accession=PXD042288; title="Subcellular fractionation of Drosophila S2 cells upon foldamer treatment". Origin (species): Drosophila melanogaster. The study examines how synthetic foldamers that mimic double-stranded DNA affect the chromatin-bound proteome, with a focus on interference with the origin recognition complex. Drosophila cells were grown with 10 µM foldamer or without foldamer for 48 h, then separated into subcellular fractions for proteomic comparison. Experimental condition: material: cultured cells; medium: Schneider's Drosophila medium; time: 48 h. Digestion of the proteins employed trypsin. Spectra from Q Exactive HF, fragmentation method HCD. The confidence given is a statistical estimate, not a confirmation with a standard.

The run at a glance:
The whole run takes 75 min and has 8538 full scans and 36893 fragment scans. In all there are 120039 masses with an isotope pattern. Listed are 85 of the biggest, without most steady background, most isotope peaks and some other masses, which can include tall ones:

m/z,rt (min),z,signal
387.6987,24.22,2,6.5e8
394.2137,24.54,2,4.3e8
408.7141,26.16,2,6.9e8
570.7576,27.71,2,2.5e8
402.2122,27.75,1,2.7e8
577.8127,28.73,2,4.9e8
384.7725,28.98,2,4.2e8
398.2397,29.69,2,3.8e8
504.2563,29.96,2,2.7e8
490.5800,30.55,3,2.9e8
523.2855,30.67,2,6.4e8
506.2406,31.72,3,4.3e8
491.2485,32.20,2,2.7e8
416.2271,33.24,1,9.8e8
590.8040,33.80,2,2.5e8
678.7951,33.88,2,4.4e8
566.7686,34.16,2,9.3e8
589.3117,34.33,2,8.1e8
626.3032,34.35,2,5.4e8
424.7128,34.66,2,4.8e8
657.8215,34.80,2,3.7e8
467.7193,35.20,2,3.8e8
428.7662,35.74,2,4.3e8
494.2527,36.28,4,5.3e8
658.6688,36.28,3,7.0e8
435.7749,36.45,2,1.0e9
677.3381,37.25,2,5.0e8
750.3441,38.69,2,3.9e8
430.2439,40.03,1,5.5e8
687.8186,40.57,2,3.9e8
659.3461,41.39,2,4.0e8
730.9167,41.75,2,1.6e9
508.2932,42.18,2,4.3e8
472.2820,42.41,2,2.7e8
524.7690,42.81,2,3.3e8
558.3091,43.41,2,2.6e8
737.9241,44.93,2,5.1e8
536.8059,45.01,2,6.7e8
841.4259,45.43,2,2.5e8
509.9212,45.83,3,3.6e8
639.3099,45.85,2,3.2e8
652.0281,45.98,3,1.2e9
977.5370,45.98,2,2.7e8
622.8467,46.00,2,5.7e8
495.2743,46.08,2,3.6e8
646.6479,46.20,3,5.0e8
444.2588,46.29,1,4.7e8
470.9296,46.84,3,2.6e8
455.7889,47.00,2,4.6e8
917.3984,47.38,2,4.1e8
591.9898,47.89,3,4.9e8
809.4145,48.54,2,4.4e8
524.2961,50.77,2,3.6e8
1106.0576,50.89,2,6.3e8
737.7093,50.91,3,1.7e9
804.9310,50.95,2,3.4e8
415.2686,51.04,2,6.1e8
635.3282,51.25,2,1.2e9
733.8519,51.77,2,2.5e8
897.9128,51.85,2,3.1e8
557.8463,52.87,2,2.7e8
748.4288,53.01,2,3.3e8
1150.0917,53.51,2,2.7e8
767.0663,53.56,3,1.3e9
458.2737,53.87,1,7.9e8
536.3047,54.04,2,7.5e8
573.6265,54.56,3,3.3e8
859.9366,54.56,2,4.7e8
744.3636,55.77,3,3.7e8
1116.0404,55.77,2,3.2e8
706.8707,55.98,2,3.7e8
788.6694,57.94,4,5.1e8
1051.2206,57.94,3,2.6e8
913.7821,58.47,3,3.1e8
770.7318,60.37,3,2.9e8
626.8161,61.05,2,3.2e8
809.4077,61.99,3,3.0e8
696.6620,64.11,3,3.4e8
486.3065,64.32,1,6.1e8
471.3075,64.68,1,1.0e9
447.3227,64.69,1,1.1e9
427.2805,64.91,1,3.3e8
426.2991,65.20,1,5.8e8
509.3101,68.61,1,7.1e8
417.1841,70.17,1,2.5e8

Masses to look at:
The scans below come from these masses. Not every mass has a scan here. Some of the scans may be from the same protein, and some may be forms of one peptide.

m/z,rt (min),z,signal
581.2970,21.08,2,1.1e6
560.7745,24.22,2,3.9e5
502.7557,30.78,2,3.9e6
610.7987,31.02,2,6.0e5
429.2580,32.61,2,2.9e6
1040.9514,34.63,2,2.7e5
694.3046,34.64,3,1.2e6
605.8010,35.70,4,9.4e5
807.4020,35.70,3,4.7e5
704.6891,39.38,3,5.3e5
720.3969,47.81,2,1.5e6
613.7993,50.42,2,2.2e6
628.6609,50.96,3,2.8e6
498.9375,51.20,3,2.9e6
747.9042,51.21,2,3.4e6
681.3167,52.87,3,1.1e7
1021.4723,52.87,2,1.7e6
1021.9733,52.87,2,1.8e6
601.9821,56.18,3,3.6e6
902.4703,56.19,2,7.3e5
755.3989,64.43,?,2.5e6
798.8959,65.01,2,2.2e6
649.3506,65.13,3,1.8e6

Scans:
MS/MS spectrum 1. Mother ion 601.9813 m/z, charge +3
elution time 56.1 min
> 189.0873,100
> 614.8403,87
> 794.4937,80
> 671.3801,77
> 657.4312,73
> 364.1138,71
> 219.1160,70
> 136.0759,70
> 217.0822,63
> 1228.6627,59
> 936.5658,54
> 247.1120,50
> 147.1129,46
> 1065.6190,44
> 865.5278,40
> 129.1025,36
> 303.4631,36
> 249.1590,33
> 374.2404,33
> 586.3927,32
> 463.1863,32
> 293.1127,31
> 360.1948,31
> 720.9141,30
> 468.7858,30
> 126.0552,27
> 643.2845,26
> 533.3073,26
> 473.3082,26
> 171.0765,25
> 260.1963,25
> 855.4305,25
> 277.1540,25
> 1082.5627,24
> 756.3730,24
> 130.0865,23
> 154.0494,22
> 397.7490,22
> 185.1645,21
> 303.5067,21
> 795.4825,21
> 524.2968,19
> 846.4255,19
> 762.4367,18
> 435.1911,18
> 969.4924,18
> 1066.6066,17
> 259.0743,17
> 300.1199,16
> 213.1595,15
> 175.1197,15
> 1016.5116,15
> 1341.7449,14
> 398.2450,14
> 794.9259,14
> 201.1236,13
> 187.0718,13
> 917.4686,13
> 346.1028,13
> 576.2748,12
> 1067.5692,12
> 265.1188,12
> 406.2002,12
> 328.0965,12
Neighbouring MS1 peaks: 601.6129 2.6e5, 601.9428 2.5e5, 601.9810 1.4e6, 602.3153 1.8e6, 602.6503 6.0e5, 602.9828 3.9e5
Proposed peptide: SEM(ox)VIYEAAHAIVNLK
Probability correct: 99%
Assignments: 129.1025 (y_1-H2O), 130.0865 (y_1-NH3), 136.0759 (imm. Y), 147.1129 (y_1), 185.1645 (int VI-CO), 189.0873 (a_2), 213.1595 (int VI), 217.0822 (b_2), 219.1160 (int M(ox)V-CO), 247.1120 (int M(ox)V), 249.1590 (int IY-CO), 260.1963 (y_2), 265.1188 (int YE-CO), 277.1540 (int IY), 293.1127 (int YE), 300.1199 (b_3-CH4SO), 346.1028 (b_3-H2O), 360.1948 (int M(ox)VI), 364.1138 (b_3), 374.2404 (y_3), 397.7490 (y_7++), 406.2002 (int IYE), 435.1911 (a_4), 463.1863 (b_4), 468.7858 (y_9++), 473.3082 (y_4), 524.2968 (y_10-H2O++), 533.3073 (y_10++), 576.2748 (b_5), 586.3927 (y_5), 614.8403 (y_11++), 657.4312 (y_6), 671.3801 (y_12++), 720.9141 (y_13++), 794.4937 (y_7), 865.5278 (y_8), 936.5658 (y_9), 1228.6627 (y_11), 1341.7449 (y_12)

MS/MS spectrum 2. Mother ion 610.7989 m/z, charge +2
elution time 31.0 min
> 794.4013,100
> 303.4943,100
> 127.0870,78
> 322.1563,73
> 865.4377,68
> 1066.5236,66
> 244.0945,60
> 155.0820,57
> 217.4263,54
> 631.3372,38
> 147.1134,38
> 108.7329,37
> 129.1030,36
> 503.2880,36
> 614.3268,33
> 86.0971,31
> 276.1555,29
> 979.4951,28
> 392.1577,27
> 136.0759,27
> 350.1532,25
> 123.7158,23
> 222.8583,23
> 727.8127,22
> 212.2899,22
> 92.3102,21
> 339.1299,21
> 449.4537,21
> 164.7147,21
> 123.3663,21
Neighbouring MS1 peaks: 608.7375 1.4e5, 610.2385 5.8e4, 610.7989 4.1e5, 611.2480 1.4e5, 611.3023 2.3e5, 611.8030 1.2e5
Proposed peptide: GPSNAYQNLEK
Probability correct: 99%
Assignments: 86.0971 (imm. L/I), 127.0870 (a_2), 129.1030 (y_1-H2O), 136.0759 (imm. Y), 147.1134 (y_1), 155.0820 (b_2), 276.1555 (y_2), 339.1299 (b_4-NH3), 503.2880 (y_4), 631.3372 (y_5), 794.4013 (y_6), 865.4377 (y_7), 979.4951 (y_8), 1066.5236 (y_9)

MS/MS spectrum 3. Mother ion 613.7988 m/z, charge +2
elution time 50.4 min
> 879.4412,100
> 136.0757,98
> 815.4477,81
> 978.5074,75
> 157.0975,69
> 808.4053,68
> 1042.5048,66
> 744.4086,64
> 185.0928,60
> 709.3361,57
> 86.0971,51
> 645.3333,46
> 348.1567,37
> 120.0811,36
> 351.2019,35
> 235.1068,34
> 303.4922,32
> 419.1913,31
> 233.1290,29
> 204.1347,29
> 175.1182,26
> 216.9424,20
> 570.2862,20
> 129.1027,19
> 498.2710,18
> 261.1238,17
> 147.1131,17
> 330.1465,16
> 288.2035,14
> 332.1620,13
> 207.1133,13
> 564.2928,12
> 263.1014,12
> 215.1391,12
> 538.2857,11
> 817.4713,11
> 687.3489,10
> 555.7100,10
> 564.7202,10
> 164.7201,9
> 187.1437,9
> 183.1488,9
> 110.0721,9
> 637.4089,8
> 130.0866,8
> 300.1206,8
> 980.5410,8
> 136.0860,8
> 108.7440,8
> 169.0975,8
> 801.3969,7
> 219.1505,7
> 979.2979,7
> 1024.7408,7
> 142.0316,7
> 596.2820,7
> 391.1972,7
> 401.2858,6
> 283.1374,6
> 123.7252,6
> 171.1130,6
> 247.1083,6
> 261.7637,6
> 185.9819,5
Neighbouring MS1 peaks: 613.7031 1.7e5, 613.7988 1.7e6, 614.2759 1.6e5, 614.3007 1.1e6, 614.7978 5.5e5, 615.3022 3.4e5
Proposed peptide: SPYAVC[+58.0055]M[+15.9949]LIR
Probability correct: 90%
Assignments: 86.0971 (imm. L/I), 136.0757 (imm. Y), 157.0975 (a_2), 171.1130 (int AV), 175.1182 (y_1), 185.0928 (b_2), 207.1133 (int YA-CO), 233.1290 (int PY-CO), 235.1068 (int YA), 261.1238 (int PY), 288.2035 (y_2), 330.1465 (b_3-H2O), 332.1620 (int PYA), 348.1567 (b_3), 391.1972 (a_4), 401.2858 (y_3), 419.1913 (b_4), 538.2857 (y_9-CH4SO++), 570.2862 (y_9++), 645.3333 (y_5-CH4SO), 709.3361 (y_5), 744.4086 (y_6-CH4SO), 808.4053 (y_6), 815.4477 (y_7-CH4SO), 879.4412 (y_7), 978.5074 (y_8-CH4SO), 1042.5048 (y_8)

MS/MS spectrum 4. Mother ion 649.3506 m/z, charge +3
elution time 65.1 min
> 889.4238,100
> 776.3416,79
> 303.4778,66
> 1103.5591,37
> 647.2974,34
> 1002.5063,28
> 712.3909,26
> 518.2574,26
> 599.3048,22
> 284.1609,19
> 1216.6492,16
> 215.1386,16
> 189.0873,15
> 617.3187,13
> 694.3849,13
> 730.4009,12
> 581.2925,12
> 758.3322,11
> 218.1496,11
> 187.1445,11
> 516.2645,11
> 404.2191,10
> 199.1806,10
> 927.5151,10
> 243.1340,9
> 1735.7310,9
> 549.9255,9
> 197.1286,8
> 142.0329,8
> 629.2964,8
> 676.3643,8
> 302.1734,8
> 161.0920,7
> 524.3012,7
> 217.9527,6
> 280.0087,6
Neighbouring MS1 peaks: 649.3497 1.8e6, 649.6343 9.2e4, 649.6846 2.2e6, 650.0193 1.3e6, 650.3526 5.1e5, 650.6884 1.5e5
Proposed peptide: TSIVDTIITIIEENADAK
Probability correct: 99%
Assignments: 161.0920 (a_2), 187.1445 (int TI-CO), 189.0873 (b_2), 197.1286 (int TI-H2O), 215.1386 (int TI), 218.1496 (y_2), 243.1340 (int IE), 284.1609 (b_3-H2O), 302.1734 (b_3), 404.2191 (y_4), 516.2645 (b_5), 518.2574 (y_5), 599.3048 (b_6-H2O), 617.3187 (b_6), 629.2964 (y_6-H2O), 647.2974 (y_6), 712.3909 (b_7-H2O), 730.4009 (b_7), 758.3322 (y_7-H2O), 776.3416 (y_7), 889.4238 (y_8), 1002.5063 (y_9), 1103.5591 (y_10), 1216.6492 (y_11)

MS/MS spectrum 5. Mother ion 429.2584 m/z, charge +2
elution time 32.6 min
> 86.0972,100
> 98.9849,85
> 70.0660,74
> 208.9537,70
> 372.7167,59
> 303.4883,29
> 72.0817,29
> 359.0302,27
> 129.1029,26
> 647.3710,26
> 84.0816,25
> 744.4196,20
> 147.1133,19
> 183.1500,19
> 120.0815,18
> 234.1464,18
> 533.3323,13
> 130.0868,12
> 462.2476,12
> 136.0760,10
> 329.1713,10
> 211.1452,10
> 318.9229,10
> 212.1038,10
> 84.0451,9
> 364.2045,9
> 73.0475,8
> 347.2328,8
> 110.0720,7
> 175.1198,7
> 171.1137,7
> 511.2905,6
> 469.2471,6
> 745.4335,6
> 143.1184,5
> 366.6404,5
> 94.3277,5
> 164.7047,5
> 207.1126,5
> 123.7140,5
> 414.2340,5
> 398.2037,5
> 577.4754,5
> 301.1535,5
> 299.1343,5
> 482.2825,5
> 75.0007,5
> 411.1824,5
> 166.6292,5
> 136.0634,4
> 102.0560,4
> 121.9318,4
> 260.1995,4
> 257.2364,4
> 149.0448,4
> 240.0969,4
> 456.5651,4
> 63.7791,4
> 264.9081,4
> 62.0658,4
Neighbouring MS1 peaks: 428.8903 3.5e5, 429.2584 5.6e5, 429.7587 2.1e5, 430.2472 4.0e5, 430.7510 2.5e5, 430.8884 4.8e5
Proposed peptide: LPNSVLSK
Probability correct: 99%
Assignments: 70.0660 (imm. P), 72.0817 (imm. V), 84.0816 (imm. K-NH3), 86.0972 (imm. L/I), 129.1029 (y_1-H2O), 130.0868 (y_1-NH3), 147.1133 (y_1), 183.1500 (a_2), 211.1452 (b_2), 212.1038 (int PN), 234.1464 (y_2), 299.1343 (int PNS), 301.1535 (int NSV), 347.2328 (y_3), 364.2045 (y_7-NH3++), 372.7167 (y_7++), 398.2037 (int PNSV), 414.2340 (int NSVL), 511.2905 (b_5), 533.3323 (y_5), 647.3710 (y_6)

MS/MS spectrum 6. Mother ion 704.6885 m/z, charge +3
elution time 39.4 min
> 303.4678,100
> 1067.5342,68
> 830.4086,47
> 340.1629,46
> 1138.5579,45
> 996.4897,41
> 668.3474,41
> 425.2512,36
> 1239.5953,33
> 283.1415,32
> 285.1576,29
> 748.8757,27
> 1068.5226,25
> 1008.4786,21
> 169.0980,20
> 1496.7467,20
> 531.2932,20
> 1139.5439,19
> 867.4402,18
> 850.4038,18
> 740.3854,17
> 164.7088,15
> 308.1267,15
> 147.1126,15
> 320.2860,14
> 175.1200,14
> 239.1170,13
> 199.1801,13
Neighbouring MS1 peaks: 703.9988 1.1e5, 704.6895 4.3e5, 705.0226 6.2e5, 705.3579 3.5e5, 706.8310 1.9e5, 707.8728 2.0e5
Proposed peptide: PANGIYGSLTAAEQAHQQQK
Probability correct: 99%
Assignments: 147.1126 (y_1), 169.0980 (b_2), 283.1415 (b_3), 285.1576 (int NGI), 308.1267 (int YGS), 340.1629 (b_4), 531.2932 (y_4), 668.3474 (y_5), 748.8757 (y_14++), 830.4086 (y_15++), 850.4038 (y_7-NH3), 867.4402 (y_7), 996.4897 (y_8), 1067.5342 (y_9), 1138.5579 (y_10), 1239.5953 (y_11), 1496.7467 (y_14)

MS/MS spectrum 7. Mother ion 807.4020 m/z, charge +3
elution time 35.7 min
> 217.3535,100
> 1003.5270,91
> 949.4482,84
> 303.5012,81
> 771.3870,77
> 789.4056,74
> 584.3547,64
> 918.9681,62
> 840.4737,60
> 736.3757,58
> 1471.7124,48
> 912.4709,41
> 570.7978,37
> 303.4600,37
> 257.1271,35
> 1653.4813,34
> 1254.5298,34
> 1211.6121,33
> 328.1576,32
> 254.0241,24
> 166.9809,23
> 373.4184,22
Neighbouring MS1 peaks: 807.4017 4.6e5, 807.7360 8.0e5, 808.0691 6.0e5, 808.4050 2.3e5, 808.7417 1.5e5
Proposed peptide: AQQQQLHDPYAHYQQPQALR
Probability correct: 90%
Assignments: 328.1576 (b_3), 570.7978 (y_9++), 584.3547 (y_5), 736.3757 (y_12++), 840.4737 (y_7), 918.9681 (y_15++), 949.4482 (b_8), 1003.5270 (y_8), 1211.6121 (y_10)

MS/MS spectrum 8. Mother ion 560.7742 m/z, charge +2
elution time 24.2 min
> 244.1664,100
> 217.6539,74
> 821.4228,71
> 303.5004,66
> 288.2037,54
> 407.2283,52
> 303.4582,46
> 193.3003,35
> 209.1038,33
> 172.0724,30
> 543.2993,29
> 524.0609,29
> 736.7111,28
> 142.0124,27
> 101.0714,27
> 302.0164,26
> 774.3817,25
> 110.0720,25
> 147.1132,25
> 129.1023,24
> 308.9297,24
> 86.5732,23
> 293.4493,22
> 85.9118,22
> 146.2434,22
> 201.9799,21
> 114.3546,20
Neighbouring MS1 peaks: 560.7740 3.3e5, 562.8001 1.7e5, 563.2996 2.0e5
Proposed peptide: GNQGGNSVYPK
Probability correct: 99%
Assignments: 101.0714 (imm. Q), 129.1023 (y_1-H2O), 147.1132 (y_1), 172.0724 (b_2), 244.1664 (y_2), 407.2283 (y_3), 821.4228 (y_8)

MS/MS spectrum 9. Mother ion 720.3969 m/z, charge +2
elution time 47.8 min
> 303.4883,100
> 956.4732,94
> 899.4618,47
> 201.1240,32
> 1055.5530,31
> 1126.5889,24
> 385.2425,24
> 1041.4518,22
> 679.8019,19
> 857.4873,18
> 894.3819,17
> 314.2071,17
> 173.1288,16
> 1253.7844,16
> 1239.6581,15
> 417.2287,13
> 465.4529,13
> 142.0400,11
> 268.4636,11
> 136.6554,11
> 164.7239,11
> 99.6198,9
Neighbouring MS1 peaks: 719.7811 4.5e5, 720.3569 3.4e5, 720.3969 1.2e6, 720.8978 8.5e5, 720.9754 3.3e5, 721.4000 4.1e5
Proposed peptide: TVLAVGPAAAADIDR
Probability correct: 90%
Assignments: 173.1288 (a_2), 201.1240 (b_2), 314.2071 (b_3), 385.2425 (b_4), 899.4618 (y_9), 956.4732 (y_10), 1055.5530 (y_11), 1126.5889 (y_12), 1239.6581 (y_13)

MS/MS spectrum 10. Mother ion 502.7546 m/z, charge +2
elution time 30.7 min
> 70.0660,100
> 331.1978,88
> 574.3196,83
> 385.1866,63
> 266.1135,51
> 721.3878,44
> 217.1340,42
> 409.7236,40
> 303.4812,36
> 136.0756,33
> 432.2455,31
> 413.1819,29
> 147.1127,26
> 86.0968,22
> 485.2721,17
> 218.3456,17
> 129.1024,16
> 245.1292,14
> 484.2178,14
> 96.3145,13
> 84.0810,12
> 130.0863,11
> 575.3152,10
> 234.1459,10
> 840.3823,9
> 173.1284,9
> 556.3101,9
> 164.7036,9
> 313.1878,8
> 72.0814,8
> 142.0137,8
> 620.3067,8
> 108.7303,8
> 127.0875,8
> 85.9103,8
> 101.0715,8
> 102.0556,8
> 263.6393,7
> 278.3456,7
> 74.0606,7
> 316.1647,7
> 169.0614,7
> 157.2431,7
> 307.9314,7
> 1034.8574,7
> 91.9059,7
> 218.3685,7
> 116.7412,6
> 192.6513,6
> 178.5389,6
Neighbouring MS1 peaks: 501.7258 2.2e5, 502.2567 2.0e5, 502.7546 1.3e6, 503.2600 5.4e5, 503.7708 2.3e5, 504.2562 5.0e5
Proposed peptide: EGPFAATPSK
Probability correct: 99%
Assignments: 70.0660 (imm. P), 74.0606 (imm. T), 84.0810 (imm. K-NH3), 102.0556 (a_1), 129.1024 (y_1-H2O), 130.0863 (y_1-NH3), 147.1127 (y_1), 169.0614 (b_2-H2O), 217.1340 (int PF-CO), 234.1459 (y_2), 245.1292 (int PF), 266.1135 (b_3-H2O), 313.1878 (y_3-H2O), 316.1647 (int PFA), 331.1978 (y_3), 409.7236 (y_8++), 413.1819 (b_4-H2O), 432.2455 (y_4), 484.2178 (b_5-H2O), 485.2721 (y_5-H2O), 556.3101 (y_6-H2O), 574.3196 (y_6), 721.3878 (y_7), 840.3823 (b_9-H2O)

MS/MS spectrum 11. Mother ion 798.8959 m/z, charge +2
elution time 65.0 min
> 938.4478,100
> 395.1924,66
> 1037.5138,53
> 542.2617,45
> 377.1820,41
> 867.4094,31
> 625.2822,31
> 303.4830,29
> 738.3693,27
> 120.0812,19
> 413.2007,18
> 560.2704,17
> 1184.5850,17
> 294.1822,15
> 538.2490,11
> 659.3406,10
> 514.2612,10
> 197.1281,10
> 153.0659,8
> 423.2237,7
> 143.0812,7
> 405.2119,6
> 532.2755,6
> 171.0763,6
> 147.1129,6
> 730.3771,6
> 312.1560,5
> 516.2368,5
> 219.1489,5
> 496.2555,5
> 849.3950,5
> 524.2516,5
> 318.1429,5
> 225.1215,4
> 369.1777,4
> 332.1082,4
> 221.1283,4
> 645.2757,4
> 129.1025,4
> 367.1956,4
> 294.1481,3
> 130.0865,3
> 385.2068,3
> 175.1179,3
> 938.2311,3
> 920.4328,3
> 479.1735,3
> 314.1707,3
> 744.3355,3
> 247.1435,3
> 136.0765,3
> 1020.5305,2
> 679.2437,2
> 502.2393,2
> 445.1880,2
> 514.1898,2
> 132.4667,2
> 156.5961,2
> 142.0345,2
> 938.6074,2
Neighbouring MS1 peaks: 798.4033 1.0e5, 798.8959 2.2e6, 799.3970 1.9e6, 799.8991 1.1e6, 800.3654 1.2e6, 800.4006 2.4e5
Proposed peptide: (pyro)-QISTFVAEISDEFK
Probability correct: 99%
Assignments: 120.0812 (imm. F), 129.1025 (y_1-H2O), 130.0865 (y_1-NH3), 147.1129 (y_1), 197.1281 (a_2), 219.1489 (int FV-CO), 225.1215 (b_2), 247.1435 (int FV), 294.1481 (b_3-H2O), 294.1822 (y_2), 312.1560 (b_3), 314.1707 (int AEI), 332.1082 (int SDE), 385.2068 (a_4), 395.1924 (b_4-H2O), 405.2119 (y_3-H2O), 413.2007 (b_4), 423.2237 (y_3), 479.1735 (int SDEF), 532.2755 (a_5), 538.2490 (y_4), 542.2617 (b_5-H2O), 560.2704 (b_5), 625.2822 (y_5), 659.3406 (b_6), 730.3771 (b_7), 738.3693 (y_6), 849.3950 (y_7-H2O), 867.4094 (y_7), 920.4328 (y_8-H2O), 938.4478 (y_8), 1037.5138 (y_9), 1184.5850 (y_10)

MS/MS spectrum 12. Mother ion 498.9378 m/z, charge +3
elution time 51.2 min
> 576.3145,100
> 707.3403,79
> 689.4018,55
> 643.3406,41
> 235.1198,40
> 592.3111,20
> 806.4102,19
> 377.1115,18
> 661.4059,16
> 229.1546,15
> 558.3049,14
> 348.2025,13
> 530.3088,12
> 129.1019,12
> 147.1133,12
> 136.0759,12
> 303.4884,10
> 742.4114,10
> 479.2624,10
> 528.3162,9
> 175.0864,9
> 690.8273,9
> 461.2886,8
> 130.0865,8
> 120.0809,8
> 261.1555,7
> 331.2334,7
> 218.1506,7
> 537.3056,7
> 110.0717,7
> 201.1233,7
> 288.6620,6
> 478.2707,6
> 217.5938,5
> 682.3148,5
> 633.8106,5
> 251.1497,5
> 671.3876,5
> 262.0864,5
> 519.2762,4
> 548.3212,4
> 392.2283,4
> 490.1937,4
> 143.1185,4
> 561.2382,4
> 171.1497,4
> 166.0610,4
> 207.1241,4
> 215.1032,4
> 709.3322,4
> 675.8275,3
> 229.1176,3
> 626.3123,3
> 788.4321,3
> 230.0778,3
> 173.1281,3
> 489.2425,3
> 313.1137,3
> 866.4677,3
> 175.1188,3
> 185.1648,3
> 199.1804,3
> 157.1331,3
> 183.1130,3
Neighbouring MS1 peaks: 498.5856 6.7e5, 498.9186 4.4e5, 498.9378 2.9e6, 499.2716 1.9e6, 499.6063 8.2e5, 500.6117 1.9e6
Proposed peptide: PHLLDIVDNM(ox)LAK
Probability correct: 99%
Assignments: 110.0717 (imm. H), 129.1019 (y_1-H2O), 130.0865 (y_1-NH3), 147.1133 (y_1), 201.1233 (y_2-NH3), 207.1241 (a_2), 215.1032 (int VD), 218.1506 (y_2), 229.1176 (int LD), 230.0778 (int DN), 235.1198 (b_2), 251.1497 (int HL), 262.0864 (int NM(ox)), 288.6620 (b_5++), 331.2334 (y_3), 348.2025 (b_3), 377.1115 (int DNM(ox)), 461.2886 (b_4), 478.2707 (y_4), 479.2624 (int HLLD), 528.3162 (y_5-CH4SO), 548.3212 (a_5), 558.3049 (b_5-H2O), 576.3145 (b_5), 592.3111 (y_5), 643.3406 (y_6-CH4SO), 661.4059 (a_6), 671.3876 (b_6-H2O), 689.4018 (b_6), 707.3403 (y_6), 742.4114 (y_7-CH4SO), 806.4102 (y_7)

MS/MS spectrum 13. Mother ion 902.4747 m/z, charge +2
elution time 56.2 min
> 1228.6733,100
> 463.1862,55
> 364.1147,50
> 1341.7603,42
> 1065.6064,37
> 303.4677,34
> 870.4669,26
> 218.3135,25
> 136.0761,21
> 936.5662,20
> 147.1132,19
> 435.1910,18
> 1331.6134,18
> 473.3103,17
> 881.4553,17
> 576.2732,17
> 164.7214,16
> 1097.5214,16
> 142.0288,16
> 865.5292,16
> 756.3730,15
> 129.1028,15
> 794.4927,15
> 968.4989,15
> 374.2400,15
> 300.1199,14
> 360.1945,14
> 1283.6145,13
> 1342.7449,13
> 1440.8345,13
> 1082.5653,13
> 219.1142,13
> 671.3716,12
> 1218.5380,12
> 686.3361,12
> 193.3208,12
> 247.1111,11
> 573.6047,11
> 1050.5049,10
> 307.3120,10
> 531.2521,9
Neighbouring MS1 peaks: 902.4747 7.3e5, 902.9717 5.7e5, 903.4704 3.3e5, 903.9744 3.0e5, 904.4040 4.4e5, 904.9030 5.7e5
The same neutral mass as scan 1, at another charge and at about the same time. Shared peaks include that scan's y_3, y_4, y_7, y_8, y_9, y_11, y_12 and y_12++.
Proposed peptide: SEM(ox)VIYEAAHAIVNLK
Probability correct: 90%
Assignments: 129.1028 (y_1-H2O), 136.0761 (imm. Y), 147.1132 (y_1), 247.1111 (int M(ox)V), 300.1199 (b_3-CH4SO), 360.1945 (int M(ox)VI), 364.1147 (b_3), 374.2400 (y_3), 435.1910 (a_4), 463.1862 (b_4), 473.3103 (y_4), 576.2732 (b_5), 671.3716 (y_12++), 794.4927 (y_7), 865.5292 (y_8), 870.4669 (prec-CH4SO++), 936.5662 (y_9), 1065.6064 (y_10), 1218.5380 (b_11), 1228.6733 (y_11), 1341.7603 (y_12), 1440.8345 (y_13)

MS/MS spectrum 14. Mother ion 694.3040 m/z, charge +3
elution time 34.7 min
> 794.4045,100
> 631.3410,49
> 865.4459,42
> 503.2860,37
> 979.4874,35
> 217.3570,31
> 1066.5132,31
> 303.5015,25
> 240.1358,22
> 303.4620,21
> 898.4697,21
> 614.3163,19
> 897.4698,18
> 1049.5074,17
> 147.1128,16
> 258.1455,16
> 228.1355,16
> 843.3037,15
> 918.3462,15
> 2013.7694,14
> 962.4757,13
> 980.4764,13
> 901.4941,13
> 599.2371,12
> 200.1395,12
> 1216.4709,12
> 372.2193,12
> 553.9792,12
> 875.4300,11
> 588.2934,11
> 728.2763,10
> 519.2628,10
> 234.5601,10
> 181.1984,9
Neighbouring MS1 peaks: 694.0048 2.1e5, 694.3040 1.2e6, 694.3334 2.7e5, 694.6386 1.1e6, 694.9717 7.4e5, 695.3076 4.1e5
Relative to scan 2, this peptide measures about 860.31 Da heavier. The peaks in common include that scan's y_1, y_4, y_5, y_6, y_7, y_8 and y_9.
Proposed peptide: EKDDEEDGPSNAYQNLEK
Probability correct: 99%
Assignments: 147.1128 (y_1), 200.1395 (int NL-CO), 228.1355 (int NL), 240.1358 (b_2-H2O), 258.1455 (b_2), 372.2193 (y_3-NH3), 503.2860 (y_4), 599.2371 (b_5-H2O), 614.3163 (y_5-NH3), 631.3410 (y_5), 728.2763 (b_6-H2O), 794.4045 (y_6), 843.3037 (b_7-H2O), 865.4459 (y_7), 918.3462 (b_8), 962.4757 (y_8-NH3), 979.4874 (y_8), 1049.5074 (y_9-NH3), 1066.5132 (y_9), 1216.4709 (b_11)

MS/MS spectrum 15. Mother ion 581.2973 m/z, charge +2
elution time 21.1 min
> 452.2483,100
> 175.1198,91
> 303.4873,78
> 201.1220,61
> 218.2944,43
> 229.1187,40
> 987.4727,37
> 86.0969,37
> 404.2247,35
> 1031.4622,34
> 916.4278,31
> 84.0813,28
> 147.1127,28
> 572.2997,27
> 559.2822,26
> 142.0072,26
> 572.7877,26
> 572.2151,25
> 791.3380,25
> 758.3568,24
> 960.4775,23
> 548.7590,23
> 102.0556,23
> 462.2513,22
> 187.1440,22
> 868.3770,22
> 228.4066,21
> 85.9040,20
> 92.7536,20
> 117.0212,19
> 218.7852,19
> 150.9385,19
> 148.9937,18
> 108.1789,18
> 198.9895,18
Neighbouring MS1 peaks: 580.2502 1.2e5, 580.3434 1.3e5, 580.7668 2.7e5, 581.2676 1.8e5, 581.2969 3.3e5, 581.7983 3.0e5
Proposed peptide: ITREEESAAR
Probability correct: 65%
Assignments: 86.0969 (imm. L/I), 102.0556 (imm. E), 175.1198 (y_1), 187.1440 (a_2), 404.2247 (y_4), 572.2997 (prec-H2O++), 572.7877 (prec-NH3++), 758.3568 (b_6), 791.3380 (y_7), 916.4278 (b_8), 987.4727 (b_9), 1031.4622 (y_9-NH3)

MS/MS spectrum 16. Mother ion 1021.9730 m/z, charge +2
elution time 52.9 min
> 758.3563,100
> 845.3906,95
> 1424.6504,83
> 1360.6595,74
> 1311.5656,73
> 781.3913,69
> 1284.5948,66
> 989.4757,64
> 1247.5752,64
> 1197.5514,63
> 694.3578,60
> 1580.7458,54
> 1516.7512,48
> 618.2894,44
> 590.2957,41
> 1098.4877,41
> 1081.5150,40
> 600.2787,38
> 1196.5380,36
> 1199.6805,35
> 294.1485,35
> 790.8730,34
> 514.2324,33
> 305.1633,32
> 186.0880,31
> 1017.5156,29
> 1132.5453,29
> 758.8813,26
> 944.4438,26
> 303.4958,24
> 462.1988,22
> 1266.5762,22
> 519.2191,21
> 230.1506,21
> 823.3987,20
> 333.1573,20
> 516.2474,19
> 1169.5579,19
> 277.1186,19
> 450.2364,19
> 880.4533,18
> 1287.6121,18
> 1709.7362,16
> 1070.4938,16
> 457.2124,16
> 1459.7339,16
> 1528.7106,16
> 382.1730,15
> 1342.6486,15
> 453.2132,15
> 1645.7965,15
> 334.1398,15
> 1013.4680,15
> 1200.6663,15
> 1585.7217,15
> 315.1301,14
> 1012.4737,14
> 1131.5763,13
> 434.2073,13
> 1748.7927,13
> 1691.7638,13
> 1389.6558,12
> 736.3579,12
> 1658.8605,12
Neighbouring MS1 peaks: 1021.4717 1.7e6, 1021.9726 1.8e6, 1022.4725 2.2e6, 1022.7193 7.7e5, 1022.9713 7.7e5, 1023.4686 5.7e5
Proposed peptide: GGAFEGVIDDHVSPFGYM(ox)K as its M+1 isotope
Probability correct: 99%
Assignments: 186.0880 (b_3), 230.1506 (y_2-CH4SO), 277.1186 (y_2-NH3), 294.1485 (y_2), 305.1633 (a_4), 333.1573 (b_4), 334.1398 (int FEG), 434.2073 (a_5), 450.2364 (y_4-CH4SO), 457.2124 (y_3), 462.1988 (b_5), 514.2324 (y_4), 519.2191 (b_6), 590.2957 (a_7), 600.2787 (b_7-H2O), 618.2894 (b_7), 694.3578 (y_6-CH4SO), 758.3563 (y_6), 758.8813 (y_14-CH4SO++), 781.3913 (y_7-CH4SO), 790.8730 (y_14++), 845.3906 (y_7), 880.4533 (y_8-CH4SO), 944.4438 (y_8), 989.4757 (prec-CH4SO++), 1012.4737 (prec-H2O++), 1017.5156 (y_9-CH4SO), 1070.4938 (a_11), 1081.5150 (y_9), 1098.4877 (b_11), 1132.5453 (y_10-CH4SO), 1169.5579 (a_12), 1196.5380 (y_10), 1197.5514 (b_12), 1247.5752 (y_11-CH4SO), 1266.5762 (b_13-H2O), 1284.5948 (b_13), 1311.5656 (y_11), 1360.6595 (y_12-CH4SO), 1424.6504 (y_12), 1516.7512 (y_14-CH4SO), 1528.7106 (b_15), 1580.7458 (y_14), 1585.7217 (b_16), 1645.7965 (y_15-CH4SO), 1691.7638 (y_15-H2O), 1748.7927 (b_17)

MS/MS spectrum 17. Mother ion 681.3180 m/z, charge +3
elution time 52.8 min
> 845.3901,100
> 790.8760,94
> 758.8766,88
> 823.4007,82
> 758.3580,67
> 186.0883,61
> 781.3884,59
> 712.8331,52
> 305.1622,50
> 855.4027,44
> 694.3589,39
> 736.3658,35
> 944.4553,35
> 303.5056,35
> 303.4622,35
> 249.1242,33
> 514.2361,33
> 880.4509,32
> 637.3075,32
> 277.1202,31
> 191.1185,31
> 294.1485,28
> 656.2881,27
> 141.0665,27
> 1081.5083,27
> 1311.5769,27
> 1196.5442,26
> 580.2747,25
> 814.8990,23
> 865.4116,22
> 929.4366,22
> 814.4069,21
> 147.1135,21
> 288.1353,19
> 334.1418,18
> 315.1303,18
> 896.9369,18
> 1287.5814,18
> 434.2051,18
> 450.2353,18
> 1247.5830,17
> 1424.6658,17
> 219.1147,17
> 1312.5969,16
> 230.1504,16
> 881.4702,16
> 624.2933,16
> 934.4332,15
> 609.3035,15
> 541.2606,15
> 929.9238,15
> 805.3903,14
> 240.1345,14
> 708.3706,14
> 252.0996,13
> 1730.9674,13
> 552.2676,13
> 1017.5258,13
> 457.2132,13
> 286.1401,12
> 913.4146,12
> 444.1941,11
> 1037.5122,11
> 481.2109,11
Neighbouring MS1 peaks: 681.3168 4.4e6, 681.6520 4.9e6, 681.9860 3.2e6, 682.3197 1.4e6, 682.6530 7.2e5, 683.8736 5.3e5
Proposed peptide: GGAFEGVIDDHVSPFGYM(ox)K
Probability correct: 99%
Assignments: 147.1135 (y_1), 186.0883 (b_3), 230.1504 (y_2-CH4SO), 277.1202 (y_2-NH3), 286.1401 (int EGV), 294.1485 (y_2), 334.1418 (int FEG), 444.1941 (b_5-H2O), 450.2353 (y_4-CH4SO), 457.2132 (y_3), 514.2361 (y_4), 541.2606 (y_9++), 624.2933 (y_11-CH4SO++), 656.2881 (y_11++), 694.3589 (y_6-CH4SO), 712.8331 (y_12++), 758.3580 (y_6), 758.8766 (y_14-CH4SO++), 781.3884 (y_7-CH4SO), 790.8760 (y_14++), 823.4007 (y_15-CH4SO++), 845.3901 (y_7), 855.4027 (y_15++), 944.4553 (y_8), 1017.5258 (y_9-CH4SO), 1081.5083 (y_9), 1196.5442 (y_10), 1247.5830 (y_11-CH4SO), 1311.5769 (y_11), 1424.6658 (y_12)

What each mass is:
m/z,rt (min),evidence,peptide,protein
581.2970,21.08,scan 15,ITREEESAAR (uncertain),"gammaCOP, if the peptide is right"
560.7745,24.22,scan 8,GNQGGNSVYPK,Lasp
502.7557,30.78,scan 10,EGPFAATPSK,gammaCOP
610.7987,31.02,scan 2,GPSNAYQNLEK,gammaCOP
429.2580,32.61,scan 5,LPNSVLSK,Past1
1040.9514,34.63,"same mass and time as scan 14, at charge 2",EKDDEEDGPSNAYQNLEK,a variant or close relative of gammaCOP
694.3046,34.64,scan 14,EKDDEEDGPSNAYQNLEK,a variant or close relative of gammaCOP
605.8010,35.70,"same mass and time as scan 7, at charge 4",AQQQQLHDPYAHYQQPQALR,Lasp
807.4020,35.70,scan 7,AQQQQLHDPYAHYQQPQALR,Lasp
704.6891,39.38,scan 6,PANGIYGSLTAAEQAHQQQK,Lasp
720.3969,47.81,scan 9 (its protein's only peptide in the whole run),TVLAVGPAAAADIDR,CG1307 (rests on one peptide)
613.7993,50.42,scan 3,SPYAVC[+58.0055]M[+15.9949]LIR,gammaCOP
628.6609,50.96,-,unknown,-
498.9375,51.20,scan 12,PHLLDIVDNM(ox)LAK,Past1
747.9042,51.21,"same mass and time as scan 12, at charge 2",PHLLDIVDNM(ox)LAK,Past1
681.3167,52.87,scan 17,GGAFEGVIDDHVSPFGYM(ox)K,Past1
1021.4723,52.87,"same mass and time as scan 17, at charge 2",GGAFEGVIDDHVSPFGYM(ox)K,Past1
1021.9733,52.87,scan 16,GGAFEGVIDDHVSPFGYM(ox)K as its M+1 isotope,Past1
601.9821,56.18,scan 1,SEM(ox)VIYEAAHAIVNLK,gammaCOP
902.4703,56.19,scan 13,SEM(ox)VIYEAAHAIVNLK,gammaCOP
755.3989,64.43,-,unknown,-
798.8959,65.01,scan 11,(pyro)-QISTFVAEISDEFK,gammaCOP
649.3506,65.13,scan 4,TSIVDTIITIIEENADAK,gammaCOP

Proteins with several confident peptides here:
- Scans 1, 2, 3, 4, 10, 11, 13 and 14: 7 peptides of Coatomer subunit gamma (gammaCOP, Q8I0G5) or of its close relatives. Scan 15 may belong here too.
- Scans 5, 12, 16 and 17: 3 peptides of AT21416p (Past1, Q8T8W3). These scans cover residues 379-391, 415-433 and 483-490 of its 540 residues.
- Scans 6, 7 and 8: 3 peptides of LIM and SH3 domain protein Lasp (Lasp, Q8I7C3). These scans cover residues 250-269, 516-526 and 536-555 of its 657 residues.